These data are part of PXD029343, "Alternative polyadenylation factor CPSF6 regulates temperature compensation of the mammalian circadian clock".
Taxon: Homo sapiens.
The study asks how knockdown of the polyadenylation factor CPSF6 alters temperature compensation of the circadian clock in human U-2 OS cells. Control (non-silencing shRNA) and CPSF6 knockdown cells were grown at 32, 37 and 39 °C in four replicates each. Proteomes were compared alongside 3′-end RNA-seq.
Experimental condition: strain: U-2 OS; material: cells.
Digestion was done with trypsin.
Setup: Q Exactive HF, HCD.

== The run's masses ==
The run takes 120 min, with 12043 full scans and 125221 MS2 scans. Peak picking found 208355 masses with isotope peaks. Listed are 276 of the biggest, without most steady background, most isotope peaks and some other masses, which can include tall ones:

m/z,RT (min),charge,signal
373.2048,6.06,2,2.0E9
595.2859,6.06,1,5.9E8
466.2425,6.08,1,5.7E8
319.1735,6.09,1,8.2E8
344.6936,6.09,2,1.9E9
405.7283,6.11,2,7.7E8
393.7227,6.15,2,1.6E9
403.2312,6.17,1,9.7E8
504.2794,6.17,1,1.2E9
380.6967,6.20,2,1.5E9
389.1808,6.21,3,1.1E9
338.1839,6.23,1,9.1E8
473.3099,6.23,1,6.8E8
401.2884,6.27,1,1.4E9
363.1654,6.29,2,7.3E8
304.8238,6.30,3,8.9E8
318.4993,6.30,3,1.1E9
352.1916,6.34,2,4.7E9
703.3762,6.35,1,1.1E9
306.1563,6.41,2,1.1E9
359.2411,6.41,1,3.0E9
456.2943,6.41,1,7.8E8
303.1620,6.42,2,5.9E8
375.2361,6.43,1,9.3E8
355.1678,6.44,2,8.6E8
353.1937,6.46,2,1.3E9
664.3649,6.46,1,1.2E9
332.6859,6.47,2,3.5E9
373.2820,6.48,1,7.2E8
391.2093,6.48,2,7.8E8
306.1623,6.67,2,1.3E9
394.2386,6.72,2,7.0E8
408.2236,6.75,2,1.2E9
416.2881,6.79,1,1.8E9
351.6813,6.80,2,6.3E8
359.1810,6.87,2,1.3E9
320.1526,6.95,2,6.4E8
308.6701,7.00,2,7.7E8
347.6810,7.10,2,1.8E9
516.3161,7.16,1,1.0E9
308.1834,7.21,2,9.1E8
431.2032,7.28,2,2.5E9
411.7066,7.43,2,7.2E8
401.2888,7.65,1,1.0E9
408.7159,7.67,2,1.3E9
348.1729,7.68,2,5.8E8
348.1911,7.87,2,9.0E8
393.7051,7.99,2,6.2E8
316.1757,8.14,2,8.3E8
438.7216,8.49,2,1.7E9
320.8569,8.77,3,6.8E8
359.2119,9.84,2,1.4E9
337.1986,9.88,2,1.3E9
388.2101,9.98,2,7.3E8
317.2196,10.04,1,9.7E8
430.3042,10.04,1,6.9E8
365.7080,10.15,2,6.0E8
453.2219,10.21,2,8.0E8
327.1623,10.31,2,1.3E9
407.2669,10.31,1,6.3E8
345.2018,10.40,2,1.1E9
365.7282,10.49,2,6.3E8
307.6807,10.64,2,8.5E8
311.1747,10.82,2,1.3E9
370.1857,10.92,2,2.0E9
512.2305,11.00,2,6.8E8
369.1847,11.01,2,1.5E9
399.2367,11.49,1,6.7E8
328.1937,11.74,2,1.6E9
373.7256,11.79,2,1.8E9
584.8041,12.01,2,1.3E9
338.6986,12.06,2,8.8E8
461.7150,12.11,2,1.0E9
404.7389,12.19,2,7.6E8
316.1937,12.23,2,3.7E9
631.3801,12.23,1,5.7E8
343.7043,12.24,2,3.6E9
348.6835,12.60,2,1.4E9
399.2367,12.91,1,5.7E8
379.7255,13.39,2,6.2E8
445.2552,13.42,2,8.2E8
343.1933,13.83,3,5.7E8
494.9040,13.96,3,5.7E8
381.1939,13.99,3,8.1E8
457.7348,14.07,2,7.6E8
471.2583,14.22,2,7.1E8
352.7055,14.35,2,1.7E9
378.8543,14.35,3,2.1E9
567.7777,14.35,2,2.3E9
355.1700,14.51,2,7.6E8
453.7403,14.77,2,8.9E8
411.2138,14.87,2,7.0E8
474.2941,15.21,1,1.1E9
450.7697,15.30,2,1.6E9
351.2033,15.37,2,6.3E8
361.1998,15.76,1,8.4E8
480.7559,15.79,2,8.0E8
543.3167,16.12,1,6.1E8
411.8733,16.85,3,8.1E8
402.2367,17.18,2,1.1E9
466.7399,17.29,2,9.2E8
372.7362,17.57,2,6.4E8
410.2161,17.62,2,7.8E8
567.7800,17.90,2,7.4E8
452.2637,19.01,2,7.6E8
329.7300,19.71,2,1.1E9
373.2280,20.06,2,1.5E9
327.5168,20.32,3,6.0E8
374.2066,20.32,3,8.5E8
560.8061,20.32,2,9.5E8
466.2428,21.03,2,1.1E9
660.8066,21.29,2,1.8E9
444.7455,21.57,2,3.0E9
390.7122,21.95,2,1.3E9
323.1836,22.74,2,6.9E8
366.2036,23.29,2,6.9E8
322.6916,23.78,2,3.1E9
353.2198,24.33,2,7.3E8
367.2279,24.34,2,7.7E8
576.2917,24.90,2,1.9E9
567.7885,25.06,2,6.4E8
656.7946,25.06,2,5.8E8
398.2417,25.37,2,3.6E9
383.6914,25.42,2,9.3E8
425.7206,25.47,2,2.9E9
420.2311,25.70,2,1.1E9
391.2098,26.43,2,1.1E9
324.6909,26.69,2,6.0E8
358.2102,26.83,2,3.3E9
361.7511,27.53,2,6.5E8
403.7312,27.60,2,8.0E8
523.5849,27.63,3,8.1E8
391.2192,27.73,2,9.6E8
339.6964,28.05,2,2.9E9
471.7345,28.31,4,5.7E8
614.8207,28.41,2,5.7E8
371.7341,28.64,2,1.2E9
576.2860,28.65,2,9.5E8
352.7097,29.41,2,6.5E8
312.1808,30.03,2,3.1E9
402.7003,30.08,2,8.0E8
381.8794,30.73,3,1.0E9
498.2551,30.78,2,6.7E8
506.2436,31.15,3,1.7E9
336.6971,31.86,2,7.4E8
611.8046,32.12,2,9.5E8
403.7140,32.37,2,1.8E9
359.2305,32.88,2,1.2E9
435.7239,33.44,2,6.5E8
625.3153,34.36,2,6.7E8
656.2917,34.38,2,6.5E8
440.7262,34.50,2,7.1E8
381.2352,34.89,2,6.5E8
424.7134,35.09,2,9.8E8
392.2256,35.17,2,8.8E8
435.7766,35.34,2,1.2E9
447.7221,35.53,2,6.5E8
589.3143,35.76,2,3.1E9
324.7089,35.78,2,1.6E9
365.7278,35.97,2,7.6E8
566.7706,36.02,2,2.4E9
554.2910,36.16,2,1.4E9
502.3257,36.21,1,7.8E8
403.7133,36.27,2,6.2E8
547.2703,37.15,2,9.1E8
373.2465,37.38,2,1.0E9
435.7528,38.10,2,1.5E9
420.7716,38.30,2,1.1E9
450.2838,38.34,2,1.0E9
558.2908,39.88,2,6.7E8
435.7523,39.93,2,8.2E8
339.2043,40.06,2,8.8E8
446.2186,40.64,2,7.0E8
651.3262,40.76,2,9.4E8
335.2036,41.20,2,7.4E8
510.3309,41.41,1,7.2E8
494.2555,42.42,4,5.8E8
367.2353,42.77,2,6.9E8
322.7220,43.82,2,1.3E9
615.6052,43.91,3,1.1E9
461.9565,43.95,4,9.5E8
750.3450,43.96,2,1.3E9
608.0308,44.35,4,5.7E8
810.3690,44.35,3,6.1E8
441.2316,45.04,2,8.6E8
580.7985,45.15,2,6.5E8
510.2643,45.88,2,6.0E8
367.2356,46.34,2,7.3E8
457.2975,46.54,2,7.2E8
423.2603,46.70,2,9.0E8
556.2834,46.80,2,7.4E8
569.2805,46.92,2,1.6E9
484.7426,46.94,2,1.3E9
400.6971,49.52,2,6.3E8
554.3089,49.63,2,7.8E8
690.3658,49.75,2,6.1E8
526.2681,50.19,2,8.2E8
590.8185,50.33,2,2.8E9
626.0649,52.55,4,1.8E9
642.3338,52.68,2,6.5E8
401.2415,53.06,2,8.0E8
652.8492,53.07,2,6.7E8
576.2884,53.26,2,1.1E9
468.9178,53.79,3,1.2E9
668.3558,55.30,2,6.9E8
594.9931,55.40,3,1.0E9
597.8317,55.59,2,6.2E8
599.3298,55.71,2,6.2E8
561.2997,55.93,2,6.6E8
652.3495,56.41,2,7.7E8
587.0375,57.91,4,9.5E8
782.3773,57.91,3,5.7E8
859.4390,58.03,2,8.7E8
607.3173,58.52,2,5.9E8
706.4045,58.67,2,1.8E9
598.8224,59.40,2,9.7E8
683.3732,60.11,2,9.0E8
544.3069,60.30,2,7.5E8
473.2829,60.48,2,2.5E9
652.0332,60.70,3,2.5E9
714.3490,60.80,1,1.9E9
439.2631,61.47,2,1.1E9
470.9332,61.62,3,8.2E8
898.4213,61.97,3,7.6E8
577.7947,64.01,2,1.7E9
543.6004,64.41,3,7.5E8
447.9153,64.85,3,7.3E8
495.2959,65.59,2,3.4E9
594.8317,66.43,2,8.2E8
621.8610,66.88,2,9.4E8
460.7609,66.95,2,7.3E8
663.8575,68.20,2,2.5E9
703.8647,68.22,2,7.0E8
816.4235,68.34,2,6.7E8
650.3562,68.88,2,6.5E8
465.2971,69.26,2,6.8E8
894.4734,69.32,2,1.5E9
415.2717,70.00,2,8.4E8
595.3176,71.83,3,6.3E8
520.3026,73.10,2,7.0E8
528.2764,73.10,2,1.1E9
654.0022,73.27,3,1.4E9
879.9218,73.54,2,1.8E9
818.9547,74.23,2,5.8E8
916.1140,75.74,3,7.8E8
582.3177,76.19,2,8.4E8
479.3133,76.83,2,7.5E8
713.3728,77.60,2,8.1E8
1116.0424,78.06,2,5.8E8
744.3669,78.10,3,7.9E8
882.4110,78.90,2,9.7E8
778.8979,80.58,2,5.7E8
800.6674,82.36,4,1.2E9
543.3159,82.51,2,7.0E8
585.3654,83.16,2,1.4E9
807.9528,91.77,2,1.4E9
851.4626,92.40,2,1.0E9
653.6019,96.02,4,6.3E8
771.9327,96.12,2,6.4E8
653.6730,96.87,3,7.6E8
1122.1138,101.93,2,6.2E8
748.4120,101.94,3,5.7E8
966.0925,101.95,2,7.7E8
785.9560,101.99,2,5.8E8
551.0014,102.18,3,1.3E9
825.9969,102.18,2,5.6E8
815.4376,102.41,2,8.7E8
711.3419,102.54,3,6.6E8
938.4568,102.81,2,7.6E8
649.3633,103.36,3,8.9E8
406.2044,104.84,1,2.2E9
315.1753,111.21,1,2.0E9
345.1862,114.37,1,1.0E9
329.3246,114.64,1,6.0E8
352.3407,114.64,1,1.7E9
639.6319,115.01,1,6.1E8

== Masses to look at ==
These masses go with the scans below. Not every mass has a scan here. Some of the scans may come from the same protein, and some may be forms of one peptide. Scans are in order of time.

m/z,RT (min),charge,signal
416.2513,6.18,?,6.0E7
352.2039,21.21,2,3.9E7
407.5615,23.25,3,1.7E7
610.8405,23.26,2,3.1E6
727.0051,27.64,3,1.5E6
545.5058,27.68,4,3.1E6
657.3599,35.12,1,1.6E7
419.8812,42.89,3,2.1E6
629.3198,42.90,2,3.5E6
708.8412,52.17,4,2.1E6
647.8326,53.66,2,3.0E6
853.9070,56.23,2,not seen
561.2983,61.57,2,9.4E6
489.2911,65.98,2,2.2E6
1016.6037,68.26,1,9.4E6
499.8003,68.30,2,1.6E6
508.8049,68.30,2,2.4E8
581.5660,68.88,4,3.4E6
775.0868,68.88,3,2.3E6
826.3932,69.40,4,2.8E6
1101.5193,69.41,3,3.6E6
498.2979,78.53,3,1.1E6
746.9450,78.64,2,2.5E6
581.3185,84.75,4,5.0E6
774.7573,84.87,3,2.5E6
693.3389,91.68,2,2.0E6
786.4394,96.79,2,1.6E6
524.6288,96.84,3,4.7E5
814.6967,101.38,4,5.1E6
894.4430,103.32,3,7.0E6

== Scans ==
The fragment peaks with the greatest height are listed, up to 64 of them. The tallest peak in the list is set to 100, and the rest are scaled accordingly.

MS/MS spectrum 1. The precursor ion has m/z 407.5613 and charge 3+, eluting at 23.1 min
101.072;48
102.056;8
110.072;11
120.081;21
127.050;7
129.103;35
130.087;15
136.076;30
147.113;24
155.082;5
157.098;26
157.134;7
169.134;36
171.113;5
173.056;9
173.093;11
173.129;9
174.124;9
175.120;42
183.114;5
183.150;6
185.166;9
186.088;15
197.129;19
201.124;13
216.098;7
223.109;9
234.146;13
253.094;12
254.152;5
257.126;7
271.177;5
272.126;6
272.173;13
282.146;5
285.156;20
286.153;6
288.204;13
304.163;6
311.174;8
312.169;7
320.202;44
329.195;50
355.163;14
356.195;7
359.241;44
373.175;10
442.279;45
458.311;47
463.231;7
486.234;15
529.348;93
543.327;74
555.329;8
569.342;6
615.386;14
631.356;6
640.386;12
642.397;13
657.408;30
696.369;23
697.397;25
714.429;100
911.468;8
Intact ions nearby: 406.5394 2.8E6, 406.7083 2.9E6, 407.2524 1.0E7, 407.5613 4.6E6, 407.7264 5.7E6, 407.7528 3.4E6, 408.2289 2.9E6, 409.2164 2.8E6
Candidate: PVISQPIHDSK (prob. 90%)
Assigned peaks: 101.07: imm Q, 110.07: imm H, 129.10: y1-H2O, 130.09: y1-NH3, 147.11: y1, 169.13: a2, 197.13: b2, 234.15: y2, 486.23: y4, 696.37: y6, 911.47: y8

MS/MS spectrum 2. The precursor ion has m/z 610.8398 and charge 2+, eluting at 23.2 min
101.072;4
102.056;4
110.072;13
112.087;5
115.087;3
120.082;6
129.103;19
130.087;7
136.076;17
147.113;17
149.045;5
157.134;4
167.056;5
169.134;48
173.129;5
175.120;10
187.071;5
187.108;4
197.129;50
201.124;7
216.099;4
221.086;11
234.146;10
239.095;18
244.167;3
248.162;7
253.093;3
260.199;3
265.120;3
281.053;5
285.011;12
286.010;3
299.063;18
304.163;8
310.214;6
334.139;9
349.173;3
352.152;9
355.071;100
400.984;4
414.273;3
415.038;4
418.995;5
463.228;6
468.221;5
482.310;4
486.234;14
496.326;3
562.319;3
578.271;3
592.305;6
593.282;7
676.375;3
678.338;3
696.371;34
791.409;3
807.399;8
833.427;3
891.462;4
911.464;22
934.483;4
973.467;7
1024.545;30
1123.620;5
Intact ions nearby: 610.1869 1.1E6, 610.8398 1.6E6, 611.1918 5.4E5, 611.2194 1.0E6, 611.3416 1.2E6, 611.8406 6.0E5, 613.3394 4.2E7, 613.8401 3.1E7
Same neutral mass as scan 1, at another charge and at about the same time. Shared peaks include scan 1's b2, y1, y2, y4, y6 and y8.
Candidate: PVISQPIHDSK (prob. 99%)
Assigned peaks: 101.07: imm Q, 110.07: imm H, 129.10: y1-H2O, 130.09: y1-NH3, 147.11: y1, 169.13: a2, 173.13: IS-CO internal, 197.13: b2, 201.12: IS internal, 216.10: SQ internal, 234.15: y2, 253.09: HD internal, 310.21: b3, 349.17: y3, 468.22: y4-H2O, 486.23: y4, 562.32: y10^2, 696.37: y6, 807.40: y7-NH3, 911.46: y8, 1024.55: y9, 1123.62: y10

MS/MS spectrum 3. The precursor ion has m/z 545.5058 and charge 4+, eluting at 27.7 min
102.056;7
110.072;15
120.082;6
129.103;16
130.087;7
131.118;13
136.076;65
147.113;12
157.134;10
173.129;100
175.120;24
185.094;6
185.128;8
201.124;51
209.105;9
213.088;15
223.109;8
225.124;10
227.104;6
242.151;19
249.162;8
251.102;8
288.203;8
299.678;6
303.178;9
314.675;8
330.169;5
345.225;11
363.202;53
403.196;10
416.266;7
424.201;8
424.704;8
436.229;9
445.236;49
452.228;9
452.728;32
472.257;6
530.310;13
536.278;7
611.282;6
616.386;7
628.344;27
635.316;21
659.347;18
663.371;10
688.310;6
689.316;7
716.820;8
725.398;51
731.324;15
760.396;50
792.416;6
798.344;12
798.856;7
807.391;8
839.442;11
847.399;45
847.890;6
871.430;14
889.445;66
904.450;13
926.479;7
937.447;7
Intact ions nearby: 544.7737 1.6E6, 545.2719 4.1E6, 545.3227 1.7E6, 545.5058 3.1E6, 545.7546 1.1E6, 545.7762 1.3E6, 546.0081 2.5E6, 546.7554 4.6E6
Candidate: LYAHVYGN(+0.98)GQSEKPDENEK (prob. 85%); else something else (prob. 15%)
Assigned peaks: 102.06: imm E, 110.07: imm H, 129.10: y1-H2O, 130.09: y1-NH3, 136.08: imm Y, 147.11: y1, 249.16: a2, 611.28: y16^3, 688.31: y12^2, 689.32: y18^3, 716.82: y13^2, 731.32: y6, 798.34: y14^2, 847.89: y15^2

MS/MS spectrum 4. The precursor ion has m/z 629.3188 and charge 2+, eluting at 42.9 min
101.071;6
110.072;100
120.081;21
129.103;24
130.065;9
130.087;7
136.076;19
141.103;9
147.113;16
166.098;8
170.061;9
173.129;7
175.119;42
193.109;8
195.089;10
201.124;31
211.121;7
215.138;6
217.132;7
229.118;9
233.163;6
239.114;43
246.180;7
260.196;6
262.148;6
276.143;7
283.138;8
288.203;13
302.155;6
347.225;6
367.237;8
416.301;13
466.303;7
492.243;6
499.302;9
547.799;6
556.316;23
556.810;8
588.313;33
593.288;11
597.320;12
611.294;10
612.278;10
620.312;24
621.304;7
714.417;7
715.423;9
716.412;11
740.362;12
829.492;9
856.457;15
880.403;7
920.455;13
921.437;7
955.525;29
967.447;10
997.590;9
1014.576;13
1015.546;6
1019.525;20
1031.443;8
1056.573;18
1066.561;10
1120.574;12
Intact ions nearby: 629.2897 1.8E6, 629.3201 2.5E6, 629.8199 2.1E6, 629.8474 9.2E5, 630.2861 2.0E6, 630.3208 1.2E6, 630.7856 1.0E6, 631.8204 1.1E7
Candidate: HTVGELLM(+15.99)ADR (prob. 99%)
Assigned peaks: 110.07: imm H, 175.12: y1, 211.12: a2, 239.11: b2, 597.32: p-CH4SO^2, 620.31: p-H2O^2, 621.30: y5, 856.46: y8-CH4SO, 920.46: y8, 955.53: y9-CH4SO, 1019.53: y9, 1056.57: y10-CH4SO, 1120.57: y10
Probable co-eluting peptide: FPGQLNADLRK (2+), giving 147.11: y1, 416.30: y3, 716.41: y6, 829.49: y7, 1014.58: y9

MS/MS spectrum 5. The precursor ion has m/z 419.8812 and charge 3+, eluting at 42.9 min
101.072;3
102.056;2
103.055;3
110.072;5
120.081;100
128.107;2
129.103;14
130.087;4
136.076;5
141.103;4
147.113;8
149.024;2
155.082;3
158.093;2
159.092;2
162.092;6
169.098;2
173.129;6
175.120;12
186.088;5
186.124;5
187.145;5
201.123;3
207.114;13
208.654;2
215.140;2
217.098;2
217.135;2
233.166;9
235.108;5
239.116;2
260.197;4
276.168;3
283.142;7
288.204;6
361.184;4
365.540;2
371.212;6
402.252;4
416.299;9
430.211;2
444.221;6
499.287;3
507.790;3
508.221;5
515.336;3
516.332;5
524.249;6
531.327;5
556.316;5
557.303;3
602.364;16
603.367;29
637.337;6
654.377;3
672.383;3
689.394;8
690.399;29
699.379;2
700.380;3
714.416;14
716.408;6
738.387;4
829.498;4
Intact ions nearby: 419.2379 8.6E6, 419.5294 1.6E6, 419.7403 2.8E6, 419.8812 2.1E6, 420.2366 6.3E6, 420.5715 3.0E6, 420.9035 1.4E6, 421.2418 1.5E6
Candidate: HTVGELLM(+15.99)ADR (prob. 90%)
Assigned peaks: 102.06: imm E, 110.07: imm H, 158.09: y1-NH3, 175.12: y1, 239.12: b2, 361.18: y3, 444.22: y4-CH4SO, 508.22: y4, 524.25: b5, 557.30: y5-CH4SO, 637.34: b6
Probable co-eluting peptide: FPGQLNADLRK (3+), giving 147.11: y1, 416.30: y3, 430.21: b4, 531.33: y4, 602.36: y5, 716.41: y6, 829.50: y7

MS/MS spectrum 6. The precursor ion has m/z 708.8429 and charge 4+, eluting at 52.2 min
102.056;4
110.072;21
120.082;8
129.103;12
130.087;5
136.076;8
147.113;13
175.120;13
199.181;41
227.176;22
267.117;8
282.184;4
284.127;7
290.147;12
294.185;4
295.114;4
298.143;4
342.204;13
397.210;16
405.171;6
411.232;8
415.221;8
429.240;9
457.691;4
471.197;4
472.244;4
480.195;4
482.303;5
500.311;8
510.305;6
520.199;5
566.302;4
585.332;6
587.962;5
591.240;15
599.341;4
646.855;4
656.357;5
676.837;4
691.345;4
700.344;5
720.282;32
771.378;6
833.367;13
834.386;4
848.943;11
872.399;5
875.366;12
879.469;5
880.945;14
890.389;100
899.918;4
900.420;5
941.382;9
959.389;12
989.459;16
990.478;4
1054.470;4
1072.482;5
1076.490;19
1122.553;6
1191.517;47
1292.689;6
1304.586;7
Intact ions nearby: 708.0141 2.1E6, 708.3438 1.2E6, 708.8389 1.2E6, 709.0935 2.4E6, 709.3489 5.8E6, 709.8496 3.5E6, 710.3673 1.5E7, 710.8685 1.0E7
Candidate: LGDHGYDNSLPSM(+15.99)HPFLAAHGPAFHK (prob. 90%)
Assigned peaks: 110.07: imm H, 120.08: imm F, 129.10: y1-H2O, 130.09: y1-NH3, 136.08: imm Y, 147.11: y1, 397.21: y7^2, 471.20: b9-H2O^2, 480.20: b9^2, 599.34: y5, 646.86: y12^2, 656.36: y6, 848.94: y16-CH4SO^2, 880.95: y16^2, 941.38: b9-H2O, 959.39: b9, 1054.47: b10-H2O, 1072.48: b10, 1292.69: y12
Probable co-eluting peptide: ILDSVGIEADDDR (2+), giving 175.12: y1, 227.18: b2, 290.15: y2, 342.20: b3, 429.24: b4, 520.20: y4, 585.33: b6, 591.24: y5, 720.28: y6, 833.37: y7, 890.39: y8, 989.46: y9, 1076.49: y10, 1191.52: y11

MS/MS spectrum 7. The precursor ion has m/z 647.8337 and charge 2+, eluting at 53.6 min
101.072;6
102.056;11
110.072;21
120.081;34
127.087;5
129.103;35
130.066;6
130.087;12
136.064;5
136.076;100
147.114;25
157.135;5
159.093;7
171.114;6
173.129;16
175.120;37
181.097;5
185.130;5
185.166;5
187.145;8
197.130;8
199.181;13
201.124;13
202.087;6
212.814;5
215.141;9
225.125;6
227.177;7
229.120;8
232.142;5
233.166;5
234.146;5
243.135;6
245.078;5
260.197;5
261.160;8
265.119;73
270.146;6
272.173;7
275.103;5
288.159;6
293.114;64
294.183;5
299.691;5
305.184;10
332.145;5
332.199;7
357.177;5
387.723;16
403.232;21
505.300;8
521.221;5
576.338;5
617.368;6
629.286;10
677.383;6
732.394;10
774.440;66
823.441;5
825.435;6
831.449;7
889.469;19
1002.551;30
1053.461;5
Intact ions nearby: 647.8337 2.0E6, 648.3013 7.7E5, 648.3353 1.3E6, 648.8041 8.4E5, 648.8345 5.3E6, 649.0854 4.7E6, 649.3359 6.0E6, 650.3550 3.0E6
Candidate: YQ(+0.98)LDPTASISAK (prob. 98%)
Assigned peaks: 129.10: y1-H2O, 130.09: y1-NH3, 136.08: imm Y, 147.11: y1, 201.12: y2-NH3, 215.14: Q(+0.98)L-CO internal, 229.12: LD internal, 243.14: Q(+0.98)L internal, 265.12: a2, 270.15: PTA internal, 275.10: b2-H2O, 288.16: y3-NH3, 293.11: b2, 305.18: y3, 357.18: PTAS internal, 387.72: y8^2, 505.30: y5, 521.22: b4, 576.34: y6, 677.38: y7, 774.44: y8, 889.47: y9, 1002.55: y10

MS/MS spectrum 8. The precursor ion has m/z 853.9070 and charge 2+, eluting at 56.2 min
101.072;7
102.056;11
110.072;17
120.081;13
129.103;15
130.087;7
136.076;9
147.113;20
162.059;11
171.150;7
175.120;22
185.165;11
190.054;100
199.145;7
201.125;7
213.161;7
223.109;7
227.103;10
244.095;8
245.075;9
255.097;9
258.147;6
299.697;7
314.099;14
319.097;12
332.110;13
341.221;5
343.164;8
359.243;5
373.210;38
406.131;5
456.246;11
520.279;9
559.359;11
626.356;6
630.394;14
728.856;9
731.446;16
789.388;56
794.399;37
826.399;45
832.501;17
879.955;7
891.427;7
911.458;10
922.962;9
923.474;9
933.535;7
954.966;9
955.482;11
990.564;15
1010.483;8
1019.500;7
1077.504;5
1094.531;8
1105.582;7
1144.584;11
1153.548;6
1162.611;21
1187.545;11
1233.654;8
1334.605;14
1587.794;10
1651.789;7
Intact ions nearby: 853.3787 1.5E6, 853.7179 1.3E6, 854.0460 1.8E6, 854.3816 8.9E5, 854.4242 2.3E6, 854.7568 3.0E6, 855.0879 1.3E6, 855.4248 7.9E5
Candidate: SYGQDHLDTGLFPEK (prob. 70%); else something else (prob. 30%)
Assigned peaks: 101.07: imm Q, 102.06: imm E, 110.07: imm H, 120.08: imm F, 129.10: y1-H2O, 130.09: y1-NH3, 136.08: imm Y, 147.11: y1, 223.11: a2, 258.15: y2-H2O, 373.21: y3, 520.28: y4, 728.86: y13^2, 1187.55: b11, 1334.61: b12

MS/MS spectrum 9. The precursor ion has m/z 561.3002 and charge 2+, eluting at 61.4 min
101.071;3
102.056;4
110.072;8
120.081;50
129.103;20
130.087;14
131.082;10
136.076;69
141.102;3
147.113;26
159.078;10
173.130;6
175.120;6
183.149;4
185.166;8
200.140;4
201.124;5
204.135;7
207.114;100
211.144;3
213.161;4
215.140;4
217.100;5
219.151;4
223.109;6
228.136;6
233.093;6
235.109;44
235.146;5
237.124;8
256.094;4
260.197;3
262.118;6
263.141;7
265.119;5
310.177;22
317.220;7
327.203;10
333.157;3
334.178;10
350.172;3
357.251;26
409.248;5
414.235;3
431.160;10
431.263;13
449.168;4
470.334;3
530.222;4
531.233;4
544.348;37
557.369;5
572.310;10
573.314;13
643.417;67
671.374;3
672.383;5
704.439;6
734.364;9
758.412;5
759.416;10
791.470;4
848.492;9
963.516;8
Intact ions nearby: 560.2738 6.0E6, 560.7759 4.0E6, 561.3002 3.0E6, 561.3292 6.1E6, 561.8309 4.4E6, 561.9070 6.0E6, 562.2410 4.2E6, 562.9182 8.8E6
Candidate: ASDGSFSLPLK (prob. 99%)
Assigned peaks: 120.08: imm F, 129.10: y1-H2O, 130.09: y1-NH3, 131.08: a2, 147.11: y1, 159.08: b2, 256.09: b3-H2O, 260.20: y2, 357.25: y3, 470.33: y4, 557.37: y5, 704.44: y6, 791.47: y7, 848.49: y8, 963.52: y9

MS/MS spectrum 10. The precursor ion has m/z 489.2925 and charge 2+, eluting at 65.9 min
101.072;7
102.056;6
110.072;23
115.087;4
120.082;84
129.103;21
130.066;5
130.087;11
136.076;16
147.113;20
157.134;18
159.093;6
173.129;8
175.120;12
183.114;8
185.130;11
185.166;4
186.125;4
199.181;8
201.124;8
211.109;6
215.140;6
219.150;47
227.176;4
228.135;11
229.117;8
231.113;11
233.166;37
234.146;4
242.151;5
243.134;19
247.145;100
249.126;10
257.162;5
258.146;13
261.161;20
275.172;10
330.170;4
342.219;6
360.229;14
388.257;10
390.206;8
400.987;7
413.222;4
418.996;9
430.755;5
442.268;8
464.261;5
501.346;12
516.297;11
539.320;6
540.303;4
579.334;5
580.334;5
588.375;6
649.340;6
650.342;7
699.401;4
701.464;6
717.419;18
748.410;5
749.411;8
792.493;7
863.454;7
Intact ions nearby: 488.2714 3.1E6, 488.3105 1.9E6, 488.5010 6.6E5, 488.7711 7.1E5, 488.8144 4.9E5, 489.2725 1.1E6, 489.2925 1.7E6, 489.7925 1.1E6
Candidate: FLESLLQK (prob. 99%)
Assigned peaks: 101.07: imm Q, 102.06: imm E, 120.08: imm F, 129.10: y1-H2O, 130.09: y1-NH3, 147.11: y1, 233.17: a2, 257.16: y2-H2O, 258.15: y2-NH3, 261.16: b2, 275.17: y2, 330.17: LES internal, 388.26: y3, 390.21: b3, 442.27: SLLQ internal, 501.35: y4, 588.38: y5, 699.40: y6-H2O, 717.42: y6

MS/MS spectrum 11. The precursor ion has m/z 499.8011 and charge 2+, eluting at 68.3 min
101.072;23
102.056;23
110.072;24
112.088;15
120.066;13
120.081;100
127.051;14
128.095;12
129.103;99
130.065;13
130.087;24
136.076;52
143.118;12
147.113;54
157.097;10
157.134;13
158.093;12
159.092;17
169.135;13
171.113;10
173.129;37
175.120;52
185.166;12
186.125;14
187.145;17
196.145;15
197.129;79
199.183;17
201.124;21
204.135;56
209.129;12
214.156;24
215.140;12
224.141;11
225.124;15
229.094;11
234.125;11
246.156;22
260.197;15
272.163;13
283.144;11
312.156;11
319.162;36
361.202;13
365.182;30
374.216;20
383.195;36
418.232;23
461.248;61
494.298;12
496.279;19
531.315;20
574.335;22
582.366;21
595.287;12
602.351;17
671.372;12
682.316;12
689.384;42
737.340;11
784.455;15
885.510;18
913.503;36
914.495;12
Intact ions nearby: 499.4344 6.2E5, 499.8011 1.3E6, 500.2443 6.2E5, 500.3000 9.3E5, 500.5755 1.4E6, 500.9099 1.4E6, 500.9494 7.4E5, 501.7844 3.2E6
Candidate: LTLS(-18.01)ALVDGK (prob. 60%); else LT(-18.01)LSALVDGK (prob. 10%); else something else (prob. 30%)
Assigned peaks (first sequence): 129.10: y1-H2O, 130.09: y1-NH3, 147.11: y1, 186.13: y2-H2O, 187.15: a2, 197.13: b2-H2O, 204.14: y2, 215.14: b2, 319.16: y3, 418.23: y4, 531.32: y5, 602.35: y6, 671.37: y7, 784.46: y8, 885.51: y9

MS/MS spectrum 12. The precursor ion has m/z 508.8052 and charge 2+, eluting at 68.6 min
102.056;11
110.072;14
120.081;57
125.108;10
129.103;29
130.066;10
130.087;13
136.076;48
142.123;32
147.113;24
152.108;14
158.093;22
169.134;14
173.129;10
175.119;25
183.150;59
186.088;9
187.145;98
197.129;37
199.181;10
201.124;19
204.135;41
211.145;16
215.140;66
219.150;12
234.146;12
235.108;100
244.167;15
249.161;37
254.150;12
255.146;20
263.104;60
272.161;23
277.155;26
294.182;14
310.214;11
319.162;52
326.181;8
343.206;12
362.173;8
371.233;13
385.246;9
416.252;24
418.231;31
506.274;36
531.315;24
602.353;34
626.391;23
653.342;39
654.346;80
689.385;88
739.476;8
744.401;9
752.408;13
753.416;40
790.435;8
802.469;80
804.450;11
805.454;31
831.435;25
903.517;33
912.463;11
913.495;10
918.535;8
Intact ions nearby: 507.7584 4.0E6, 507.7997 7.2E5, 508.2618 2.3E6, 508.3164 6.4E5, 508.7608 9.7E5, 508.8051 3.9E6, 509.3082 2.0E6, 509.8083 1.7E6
Candidate: LTLSALVDGK (prob. 99%)
Assigned peaks: 129.10: y1-H2O, 130.09: y1-NH3, 147.11: y1, 187.15: a2, 197.13: b2-H2O, 204.14: y2, 215.14: b2, 254.15: LSA-H2O internal, 272.16: LSA internal, 310.21: b3-H2O, 319.16: y3, 385.25: LSAL internal, 418.23: y4, 531.32: y5, 602.35: y6, 689.39: y7, 802.47: y8, 903.52: y9

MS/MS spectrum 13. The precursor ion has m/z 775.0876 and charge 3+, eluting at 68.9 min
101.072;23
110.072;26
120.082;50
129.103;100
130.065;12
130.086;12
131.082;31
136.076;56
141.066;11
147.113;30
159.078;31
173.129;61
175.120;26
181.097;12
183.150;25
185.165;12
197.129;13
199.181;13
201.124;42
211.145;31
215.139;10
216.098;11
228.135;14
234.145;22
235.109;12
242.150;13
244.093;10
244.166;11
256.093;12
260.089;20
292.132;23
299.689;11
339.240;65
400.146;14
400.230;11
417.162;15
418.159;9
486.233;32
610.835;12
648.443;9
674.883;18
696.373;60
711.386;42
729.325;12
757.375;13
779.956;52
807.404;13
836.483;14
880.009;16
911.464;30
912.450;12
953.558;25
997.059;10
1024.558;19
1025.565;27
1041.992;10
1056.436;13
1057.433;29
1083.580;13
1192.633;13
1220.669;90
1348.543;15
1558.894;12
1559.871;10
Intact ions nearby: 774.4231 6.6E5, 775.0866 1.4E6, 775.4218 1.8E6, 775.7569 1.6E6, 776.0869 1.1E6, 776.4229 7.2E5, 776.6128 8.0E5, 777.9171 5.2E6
Relative to scan 2, the neutral mass is about 1102.58 Da heavier. Shared peaks include scan 2's y1, y2, y4, y6, y8 and y9.
Candidate: ASDGSFSLPLKPVISQPIHDSK (prob. 99%)
Assigned peaks: 101.07: imm Q, 110.07: imm H, 120.08: imm F, 129.10: y1-H2O, 130.09: y1-NH3, 131.08: a2, 141.07: b2-H2O, 147.11: y1, 159.08: b2, 173.13: SL-CO internal, 183.15: LP-CO internal, 197.13: PV internal, 201.12: SL internal, 211.15: LP internal, 216.10: SQ internal, 234.15: y2, 235.11: y4-NH3^2, 256.09: b3-H2O, 260.09: SDG internal, 292.13: GSF internal, 339.24: PLK internal, 400.15: b5-H2O, 418.16: b5, 486.23: y4, 610.84: y11^2, 648.44: PLKPVI internal, 674.88: y12^2, 696.37: y6, 779.96: y14^2, 807.40: y7-NH3, 836.48: y15^2, 880.01: y16^2, 911.46: y8, 953.56: y17^2, 997.06: y18^2, 1024.56: y9, 1025.57: y19^2, 1220.67: y11, 1558.89: y14

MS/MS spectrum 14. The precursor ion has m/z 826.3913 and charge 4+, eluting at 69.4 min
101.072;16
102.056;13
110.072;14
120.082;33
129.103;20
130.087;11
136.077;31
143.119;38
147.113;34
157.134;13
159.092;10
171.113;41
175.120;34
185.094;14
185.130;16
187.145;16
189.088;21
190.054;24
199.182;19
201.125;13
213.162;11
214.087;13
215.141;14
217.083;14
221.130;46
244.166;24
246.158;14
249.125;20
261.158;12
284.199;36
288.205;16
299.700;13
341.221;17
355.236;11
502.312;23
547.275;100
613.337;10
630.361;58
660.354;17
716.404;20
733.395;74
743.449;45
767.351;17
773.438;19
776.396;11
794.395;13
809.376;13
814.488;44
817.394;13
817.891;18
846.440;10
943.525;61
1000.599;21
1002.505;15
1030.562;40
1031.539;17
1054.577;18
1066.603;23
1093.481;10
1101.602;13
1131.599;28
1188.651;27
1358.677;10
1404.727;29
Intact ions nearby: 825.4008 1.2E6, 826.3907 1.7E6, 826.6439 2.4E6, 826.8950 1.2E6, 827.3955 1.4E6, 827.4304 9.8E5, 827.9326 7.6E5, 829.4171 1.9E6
Candidate: AVLASM(+15.99)DNENM(+15.99)HTPDIGGQGTTSEAIQDVIR (prob. 90%)
Assigned peaks: 101.07: imm Q, 102.06: imm E, 110.07: imm H, 143.12: a2, 171.11: b2, 175.12: y1, 284.20: b3, 288.21: y2, 355.24: b4, 613.34: y5-NH3, 630.36: y5, 743.45: y6, 814.49: y7, 943.53: y8, 1030.56: y9, 1131.60: y10

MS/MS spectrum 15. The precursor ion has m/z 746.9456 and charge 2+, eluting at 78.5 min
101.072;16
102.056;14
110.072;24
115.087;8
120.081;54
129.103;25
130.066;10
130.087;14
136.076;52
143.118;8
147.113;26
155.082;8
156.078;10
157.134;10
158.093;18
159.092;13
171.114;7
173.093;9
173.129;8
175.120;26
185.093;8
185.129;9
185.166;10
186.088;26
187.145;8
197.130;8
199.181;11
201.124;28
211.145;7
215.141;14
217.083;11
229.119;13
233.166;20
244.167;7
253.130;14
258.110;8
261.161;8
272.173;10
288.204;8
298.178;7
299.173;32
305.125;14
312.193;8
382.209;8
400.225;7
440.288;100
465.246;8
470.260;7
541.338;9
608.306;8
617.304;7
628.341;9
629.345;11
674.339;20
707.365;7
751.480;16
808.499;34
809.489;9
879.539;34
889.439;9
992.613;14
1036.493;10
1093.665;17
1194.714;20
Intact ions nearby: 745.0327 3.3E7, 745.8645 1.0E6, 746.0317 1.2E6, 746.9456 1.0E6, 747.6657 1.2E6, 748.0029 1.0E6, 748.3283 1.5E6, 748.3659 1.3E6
Candidate: NALTTLAGPLTPPVK (prob. 99%)
Assigned peaks: 129.10: y1-H2O, 130.09: y1-NH3, 147.11: y1, 158.09: a2, 186.09: b2, 299.17: b3, 312.19: PLT internal, 382.21: b4-H2O, 400.23: b4, 440.29: y4, 541.34: y5, 751.48: y7, 808.50: y8, 879.54: y9, 992.61: y10, 1093.67: y11, 1194.71: y12

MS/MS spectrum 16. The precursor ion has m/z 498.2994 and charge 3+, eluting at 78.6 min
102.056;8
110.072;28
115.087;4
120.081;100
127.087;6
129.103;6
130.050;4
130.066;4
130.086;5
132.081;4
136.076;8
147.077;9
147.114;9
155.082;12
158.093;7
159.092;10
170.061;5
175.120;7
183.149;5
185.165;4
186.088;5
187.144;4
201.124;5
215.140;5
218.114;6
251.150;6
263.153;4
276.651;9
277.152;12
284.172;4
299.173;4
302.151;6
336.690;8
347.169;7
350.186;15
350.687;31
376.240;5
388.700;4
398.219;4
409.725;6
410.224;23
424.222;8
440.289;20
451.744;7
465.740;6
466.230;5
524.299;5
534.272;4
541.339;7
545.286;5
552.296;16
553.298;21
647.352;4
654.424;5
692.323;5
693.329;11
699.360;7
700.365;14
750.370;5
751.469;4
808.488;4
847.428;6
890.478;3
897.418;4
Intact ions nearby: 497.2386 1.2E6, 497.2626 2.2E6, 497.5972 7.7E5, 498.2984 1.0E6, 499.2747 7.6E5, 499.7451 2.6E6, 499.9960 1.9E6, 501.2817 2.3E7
Same neutral mass as scan 15, in a different charge state and at about the same time. Recurring here: that scan's b2, b3, y1, y4, y5, y7 and y8.
Candidate: NALTTLAGPLTPPVK (prob. 90%)
Assigned peaks: 129.10: y1-H2O, 130.09: y1-NH3, 147.11: y1, 158.09: a2, 186.09: b2, 299.17: b3, 376.24: y7^2, 440.29: y4, 524.30: y5-NH3, 541.34: y5, 654.42: y6, 751.47: y7, 808.49: y8

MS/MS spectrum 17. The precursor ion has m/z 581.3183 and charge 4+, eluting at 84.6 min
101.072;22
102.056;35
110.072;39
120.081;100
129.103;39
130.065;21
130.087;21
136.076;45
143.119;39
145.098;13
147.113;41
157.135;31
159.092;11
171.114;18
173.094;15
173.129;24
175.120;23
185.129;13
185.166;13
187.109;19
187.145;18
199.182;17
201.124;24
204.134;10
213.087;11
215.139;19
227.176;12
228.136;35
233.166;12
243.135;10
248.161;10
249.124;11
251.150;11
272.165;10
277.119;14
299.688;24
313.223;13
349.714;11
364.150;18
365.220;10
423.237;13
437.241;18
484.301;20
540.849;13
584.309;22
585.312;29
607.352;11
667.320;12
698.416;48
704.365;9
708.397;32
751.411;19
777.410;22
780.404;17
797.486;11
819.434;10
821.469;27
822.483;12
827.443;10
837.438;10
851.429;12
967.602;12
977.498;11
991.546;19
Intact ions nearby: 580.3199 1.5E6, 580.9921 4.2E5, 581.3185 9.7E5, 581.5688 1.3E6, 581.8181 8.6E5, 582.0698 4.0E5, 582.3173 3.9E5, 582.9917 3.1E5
Candidate: TALHLATEM(+15.99)EELGLVTHLVTK (prob. 99%)
Assigned peaks: 102.06: imm E, 110.07: imm H, 129.10: y1-H2O, 130.09: y1-NH3, 145.10: a2, 147.11: y1, 173.09: b2, 248.16: y2, 349.71: y6^2, 423.24: b4, 484.30: y9^2, 540.85: y10^2, 607.35: b6, 698.42: y6, 708.40: b7, 797.49: y7, 819.43: b8-H2O, 837.44: b8, 967.60: y9

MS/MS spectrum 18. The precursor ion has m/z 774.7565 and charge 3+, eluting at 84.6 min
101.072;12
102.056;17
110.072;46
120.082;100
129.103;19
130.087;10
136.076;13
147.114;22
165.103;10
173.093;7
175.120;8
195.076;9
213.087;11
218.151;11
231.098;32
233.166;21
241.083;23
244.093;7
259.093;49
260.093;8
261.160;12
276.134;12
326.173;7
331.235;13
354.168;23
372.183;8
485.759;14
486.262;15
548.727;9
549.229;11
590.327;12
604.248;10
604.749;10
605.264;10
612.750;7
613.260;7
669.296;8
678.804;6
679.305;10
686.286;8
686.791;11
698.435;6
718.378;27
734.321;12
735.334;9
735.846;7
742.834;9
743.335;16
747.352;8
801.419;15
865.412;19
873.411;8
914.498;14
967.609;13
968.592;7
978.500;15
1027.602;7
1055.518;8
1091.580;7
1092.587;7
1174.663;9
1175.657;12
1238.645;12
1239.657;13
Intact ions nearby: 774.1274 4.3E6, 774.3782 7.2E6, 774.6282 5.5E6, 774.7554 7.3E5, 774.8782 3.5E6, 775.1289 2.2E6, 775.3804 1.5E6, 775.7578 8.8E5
The same neutral mass as scan 17, at another charge and at about the same time. Recurring here: scan 17's b2, y1 and y9.
Candidate: TALHLATEM(+15.99)EELGLVTHLVTK (prob. 60%); else something else (prob. 40%)
Assigned peaks: 102.06: imm E, 110.07: imm H, 129.10: y1-H2O, 130.09: y1-NH3, 147.11: y1, 173.09: b2, 967.61: y9
Probable co-eluting peptide: EELFQGDAFHQSDTHIFIIM(+15.99)GASGDLAK (4+), giving 218.15: y2, 259.09: b2, 331.24: y3, 718.38: y8, 865.41: y9, 1091.58: y11, 1238.65: y12

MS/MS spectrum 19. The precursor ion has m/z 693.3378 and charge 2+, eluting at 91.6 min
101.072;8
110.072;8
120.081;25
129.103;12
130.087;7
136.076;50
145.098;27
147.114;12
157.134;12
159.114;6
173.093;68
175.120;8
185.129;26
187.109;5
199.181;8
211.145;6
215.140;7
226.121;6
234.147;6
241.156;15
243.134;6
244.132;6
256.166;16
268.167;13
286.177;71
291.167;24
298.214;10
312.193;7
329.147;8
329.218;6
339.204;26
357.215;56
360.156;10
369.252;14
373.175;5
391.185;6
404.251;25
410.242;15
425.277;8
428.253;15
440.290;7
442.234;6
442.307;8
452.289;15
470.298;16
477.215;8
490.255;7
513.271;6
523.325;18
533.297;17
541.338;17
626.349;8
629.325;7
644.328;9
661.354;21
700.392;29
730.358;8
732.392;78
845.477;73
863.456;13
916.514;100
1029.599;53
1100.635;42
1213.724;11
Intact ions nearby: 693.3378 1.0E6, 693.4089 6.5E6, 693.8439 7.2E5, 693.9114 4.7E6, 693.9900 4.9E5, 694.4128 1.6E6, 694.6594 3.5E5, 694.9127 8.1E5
Candidate: (-17.03)-QFTYYPLVEDK (prob. 90%)
Assigned peaks: 101.07: imm Q, 120.08: imm F, 129.10: y1-H2O, 130.09: y1-NH3, 136.08: imm Y, 147.11: y1, 244.13: y2-H2O, 360.16: b3, 373.18: y3-H2O, 391.19: y3, 490.26: y4, 700.39: y6, 863.46: y7
Probable co-eluting peptide: TALALAIAQELGSK (2+), giving 173.09: b2, 234.15: y2, 286.18: b3, 291.17: y3, 357.22: b4, 404.25: y4, 470.30: b5, 533.30: y5, 541.34: b6, 661.35: y6, 732.39: y7, 845.48: y8, 916.51: y9, 1029.60: y10, 1100.64: y11, 1213.72: y12

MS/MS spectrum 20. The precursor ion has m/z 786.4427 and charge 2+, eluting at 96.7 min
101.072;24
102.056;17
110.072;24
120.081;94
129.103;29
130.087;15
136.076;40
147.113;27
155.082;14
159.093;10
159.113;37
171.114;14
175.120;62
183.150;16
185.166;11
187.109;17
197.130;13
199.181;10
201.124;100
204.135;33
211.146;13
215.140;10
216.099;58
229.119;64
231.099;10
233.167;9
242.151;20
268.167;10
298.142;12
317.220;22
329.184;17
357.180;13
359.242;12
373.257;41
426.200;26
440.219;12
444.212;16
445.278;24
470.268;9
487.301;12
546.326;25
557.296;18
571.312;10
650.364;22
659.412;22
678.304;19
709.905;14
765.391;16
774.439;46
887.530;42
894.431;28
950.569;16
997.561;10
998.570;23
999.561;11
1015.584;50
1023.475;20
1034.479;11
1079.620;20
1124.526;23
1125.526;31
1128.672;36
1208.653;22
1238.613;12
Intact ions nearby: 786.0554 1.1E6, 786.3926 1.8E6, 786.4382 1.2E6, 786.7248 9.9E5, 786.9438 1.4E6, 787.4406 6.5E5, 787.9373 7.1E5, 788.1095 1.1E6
Candidate: DISQLQIDLTGALGK (prob. 99%)
Assigned peaks: 101.07: imm Q, 129.10: y1-H2O, 130.09: y1-NH3, 147.11: y1, 171.11: LG internal, 187.11: y2-NH3, 197.13: LT-H2O internal, 201.12: a2, 204.14: y2, 215.14: LT internal, 216.10: SQ internal, 229.12: b2, 242.15: QL internal, 298.14: b3-H2O, 317.22: y3, 329.18: ISQ internal, 357.18: QID internal, 426.20: b4-H2O, 444.21: b4, 445.28: y5, 546.33: y6, 557.30: b5, 659.41: y7, 774.44: y8, 887.53: y9, 1015.58: y10, 1128.67: y11

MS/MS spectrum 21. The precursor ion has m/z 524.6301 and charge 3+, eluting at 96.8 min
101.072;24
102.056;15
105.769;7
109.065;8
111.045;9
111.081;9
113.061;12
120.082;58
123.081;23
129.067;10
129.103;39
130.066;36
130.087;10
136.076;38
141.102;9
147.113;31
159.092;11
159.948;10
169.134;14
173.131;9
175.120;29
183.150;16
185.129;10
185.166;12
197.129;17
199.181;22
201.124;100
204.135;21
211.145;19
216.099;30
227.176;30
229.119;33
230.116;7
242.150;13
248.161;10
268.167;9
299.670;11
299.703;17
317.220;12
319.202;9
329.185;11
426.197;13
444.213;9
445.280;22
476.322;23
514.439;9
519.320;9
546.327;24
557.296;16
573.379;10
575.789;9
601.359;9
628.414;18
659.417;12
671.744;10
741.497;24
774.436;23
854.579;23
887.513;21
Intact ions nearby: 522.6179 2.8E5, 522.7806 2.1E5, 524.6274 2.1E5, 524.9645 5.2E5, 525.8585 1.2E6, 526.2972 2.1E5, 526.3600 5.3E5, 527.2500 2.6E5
Same neutral mass as scan 20, at another charge and at about the same time. Shared peaks include that scan's b5, y1, y2, y3, y5, y6, y7 and y8.
Candidate: DISQLQIDLTGALGK (prob. 99%)
Assigned peaks: 101.07: imm Q, 129.10: y1-H2O, 130.09: y1-NH3, 147.11: y1, 201.12: a2, 204.14: y2, 229.12: b2, 230.12: TGA internal, 242.15: GAL internal, 317.22: y3, 329.19: ISQ internal, 426.20: b4-H2O, 444.21: b4, 445.28: y5, 546.33: y6, 557.30: b5, 659.42: y7, 774.44: y8

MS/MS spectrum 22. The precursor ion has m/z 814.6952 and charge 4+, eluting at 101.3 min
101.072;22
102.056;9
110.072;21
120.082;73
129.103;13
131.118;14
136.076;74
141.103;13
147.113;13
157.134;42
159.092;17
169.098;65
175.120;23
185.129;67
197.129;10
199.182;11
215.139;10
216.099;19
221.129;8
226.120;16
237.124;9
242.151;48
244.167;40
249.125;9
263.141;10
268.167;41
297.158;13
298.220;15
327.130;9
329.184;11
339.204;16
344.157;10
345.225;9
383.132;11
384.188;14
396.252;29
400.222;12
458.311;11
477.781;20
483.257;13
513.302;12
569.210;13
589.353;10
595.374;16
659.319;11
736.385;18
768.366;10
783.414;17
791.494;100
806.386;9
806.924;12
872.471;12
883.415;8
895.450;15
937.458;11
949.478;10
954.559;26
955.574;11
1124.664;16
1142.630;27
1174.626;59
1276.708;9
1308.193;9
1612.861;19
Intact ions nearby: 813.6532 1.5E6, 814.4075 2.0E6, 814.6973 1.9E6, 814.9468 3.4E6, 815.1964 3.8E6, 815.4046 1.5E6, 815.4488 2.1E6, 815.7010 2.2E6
Candidate: ALLQSGAPAVPQLLHM(+15.99)PDFEGLYPVHLAVR (prob. 90%)
Assigned peaks: 101.07: imm Q, 102.06: imm E, 110.07: imm H, 120.08: imm F, 136.08: imm Y, 141.10: AP-CO internal, 157.13: a2, 169.10: AP internal, 175.12: y1, 185.13: b2, 197.13: VP internal, 216.10: QS internal, 226.12: PQ internal, 242.15: LQ internal, 268.17: PAV internal, 297.16: GAPA internal, 298.22: b3, 329.18: LQS internal, 339.20: y6-NH3^2, 344.16: QSGA internal, 345.23: y3, 396.25: y7^2, 458.31: y4, 477.78: y8^2, 513.30: b5, 589.35: PQLLH internal, 595.37: y5, 736.39: PQLLHM(+15.99) internal, 783.41: y20^3, 791.49: y7, 806.92: y14^2, 872.47: y23^3, 954.56: y8, 1124.66: y10, 1174.63: y20^2, 1308.19: y23^2, 1612.86: y14

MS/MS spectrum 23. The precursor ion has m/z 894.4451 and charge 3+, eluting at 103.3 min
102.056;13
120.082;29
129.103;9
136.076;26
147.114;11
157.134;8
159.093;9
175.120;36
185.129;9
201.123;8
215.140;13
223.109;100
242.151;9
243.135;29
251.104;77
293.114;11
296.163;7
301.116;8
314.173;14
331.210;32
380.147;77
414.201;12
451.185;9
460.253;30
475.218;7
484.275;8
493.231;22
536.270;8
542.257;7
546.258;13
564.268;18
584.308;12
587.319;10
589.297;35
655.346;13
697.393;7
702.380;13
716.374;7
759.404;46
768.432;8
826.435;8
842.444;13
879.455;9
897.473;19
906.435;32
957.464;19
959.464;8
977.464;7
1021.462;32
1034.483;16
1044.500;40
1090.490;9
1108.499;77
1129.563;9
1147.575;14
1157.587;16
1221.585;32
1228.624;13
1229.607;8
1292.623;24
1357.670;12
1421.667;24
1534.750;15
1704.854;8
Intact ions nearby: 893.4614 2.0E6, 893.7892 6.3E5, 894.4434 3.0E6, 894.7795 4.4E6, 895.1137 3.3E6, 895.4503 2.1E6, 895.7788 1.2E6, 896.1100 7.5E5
Candidate: SYELAGGDLAGLLEALSDM(+15.99)GLEEGVR (prob. 99%)
Assigned peaks: 102.06: imm E, 136.08: imm Y, 157.13: LA-CO internal, 175.12: y1, 185.13: LA internal, 201.12: LS internal, 215.14: EL-CO internal, 223.11: a2, 242.15: LAG internal, 243.14: EL internal, 251.10: b2, 293.11: YE internal, 296.16: ELA-H2O internal, 301.12: AGGD internal, 314.17: ELA internal, 331.21: y3, 380.15: b3, 460.25: y4, 475.22: b4-H2O, 493.23: b4, 536.27: a5, 546.26: b5-H2O, 564.27: b5, 589.30: y5, 702.38: y6, 759.40: y7, 842.44: y8-CH4SO, 957.46: y9-CH4SO, 977.46: b10, 1021.46: y9, 1034.48: b11, 1044.50: y10-CH4SO, 1090.49: y10-H2O, 1108.50: y10, 1129.56: b12-H2O, 1147.58: b12, 1157.59: y11-CH4SO, 1221.59: y11, 1228.62: y12-CH4SO, 1292.62: y12, 1357.67: y13-CH4SO, 1421.67: y13, 1534.75: y14, 1704.85: y16

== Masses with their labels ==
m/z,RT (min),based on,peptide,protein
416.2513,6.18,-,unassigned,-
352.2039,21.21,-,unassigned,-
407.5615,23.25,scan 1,PVISQPIHDSK,NFKB2
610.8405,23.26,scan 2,PVISQPIHDSK,NFKB2
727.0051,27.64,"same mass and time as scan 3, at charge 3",LYAHVYGN(+0.98)GQSEKPDENEK,TTC27
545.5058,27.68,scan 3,LYAHVYGN(+0.98)GQSEKPDENEK,TTC27
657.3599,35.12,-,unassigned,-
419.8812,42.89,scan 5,HTVGELLM(+15.99)ADR,SLC5A6
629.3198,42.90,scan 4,HTVGELLM(+15.99)ADR,SLC5A6
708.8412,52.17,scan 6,LGDHGYDNSLPSM(+15.99)HPFLAAHGPAFHK,ENPP4
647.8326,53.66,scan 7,YQ(+0.98)LDPTASISAK,VDAC2
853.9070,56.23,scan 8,SYGQDHLDTGLFPEK (uncertain),"SLC5A6, if the peptide is right"
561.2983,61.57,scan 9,ASDGSFSLPLK,NFKB2
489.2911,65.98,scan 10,FLESLLQK,ZNFX1
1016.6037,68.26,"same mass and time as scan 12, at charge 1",LTLSALVDGK,VDAC2
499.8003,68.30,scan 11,LTLS(-18.01)ALVDGK (uncertain),"VDAC2, if the peptide is right"
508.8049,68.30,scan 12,LTLSALVDGK,VDAC2
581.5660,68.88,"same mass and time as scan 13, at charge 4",ASDGSFSLPLKPVISQPIHDSK,NFKB2
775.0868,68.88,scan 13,ASDGSFSLPLKPVISQPIHDSK,NFKB2
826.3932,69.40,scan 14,AVLASM(+15.99)DNENM(+15.99)HTPDIGGQGTTSEAIQDVIR,IDH3G
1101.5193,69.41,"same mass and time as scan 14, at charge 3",AVLASM(+15.99)DNENM(+15.99)HTPDIGGQGTTSEAIQDVIR,IDH3G
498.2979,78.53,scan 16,NALTTLAGPLTPPVK,NELFA
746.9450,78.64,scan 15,NALTTLAGPLTPPVK,NELFA
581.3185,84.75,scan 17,TALHLATEM(+15.99)EELGLVTHLVTK,NFKB2
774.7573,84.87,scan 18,TALHLATEM(+15.99)EELGLVTHLVTK (uncertain),"NFKB2, if the peptide is right"
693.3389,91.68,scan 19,(-17.03)-QFTYYPLVEDK,NFKB2
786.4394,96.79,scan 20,DISQLQIDLTGALGK,TTC27
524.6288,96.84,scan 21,DISQLQIDLTGALGK,TTC27
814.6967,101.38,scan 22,ALLQSGAPAVPQLLHM(+15.99)PDFEGLYPVHLAVR,NFKB2
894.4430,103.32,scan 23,SYELAGGDLAGLLEALSDM(+15.99)GLEEGVR,NFKB2

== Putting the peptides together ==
- Scans 1, 2, 9, 13, 17, 19, 22 and 23: 7 peptides of Nuclear factor NF-kappa-B p100 subunit (NFKB2, Q00653). These scans cover residues 200-221, 322-332, 580-609, 636-656 and 820-845 of its 900 residues. Scan 18 may belong here too.
- Scans 3, 20 and 21: 2 peptides of Tetratricopeptide repeat protein 27 (TTC27, Q6P3X3). These scans cover residues 259-273 and 714-732 of its 843 residues.
- Scans 7 and 12: 2 peptides of Non-selective voltage-gated ion channel VDAC2 (VDAC2, P45880). These scans cover residues 236-247 and 268-277 of its 294 residues. Scan 11 may belong here too.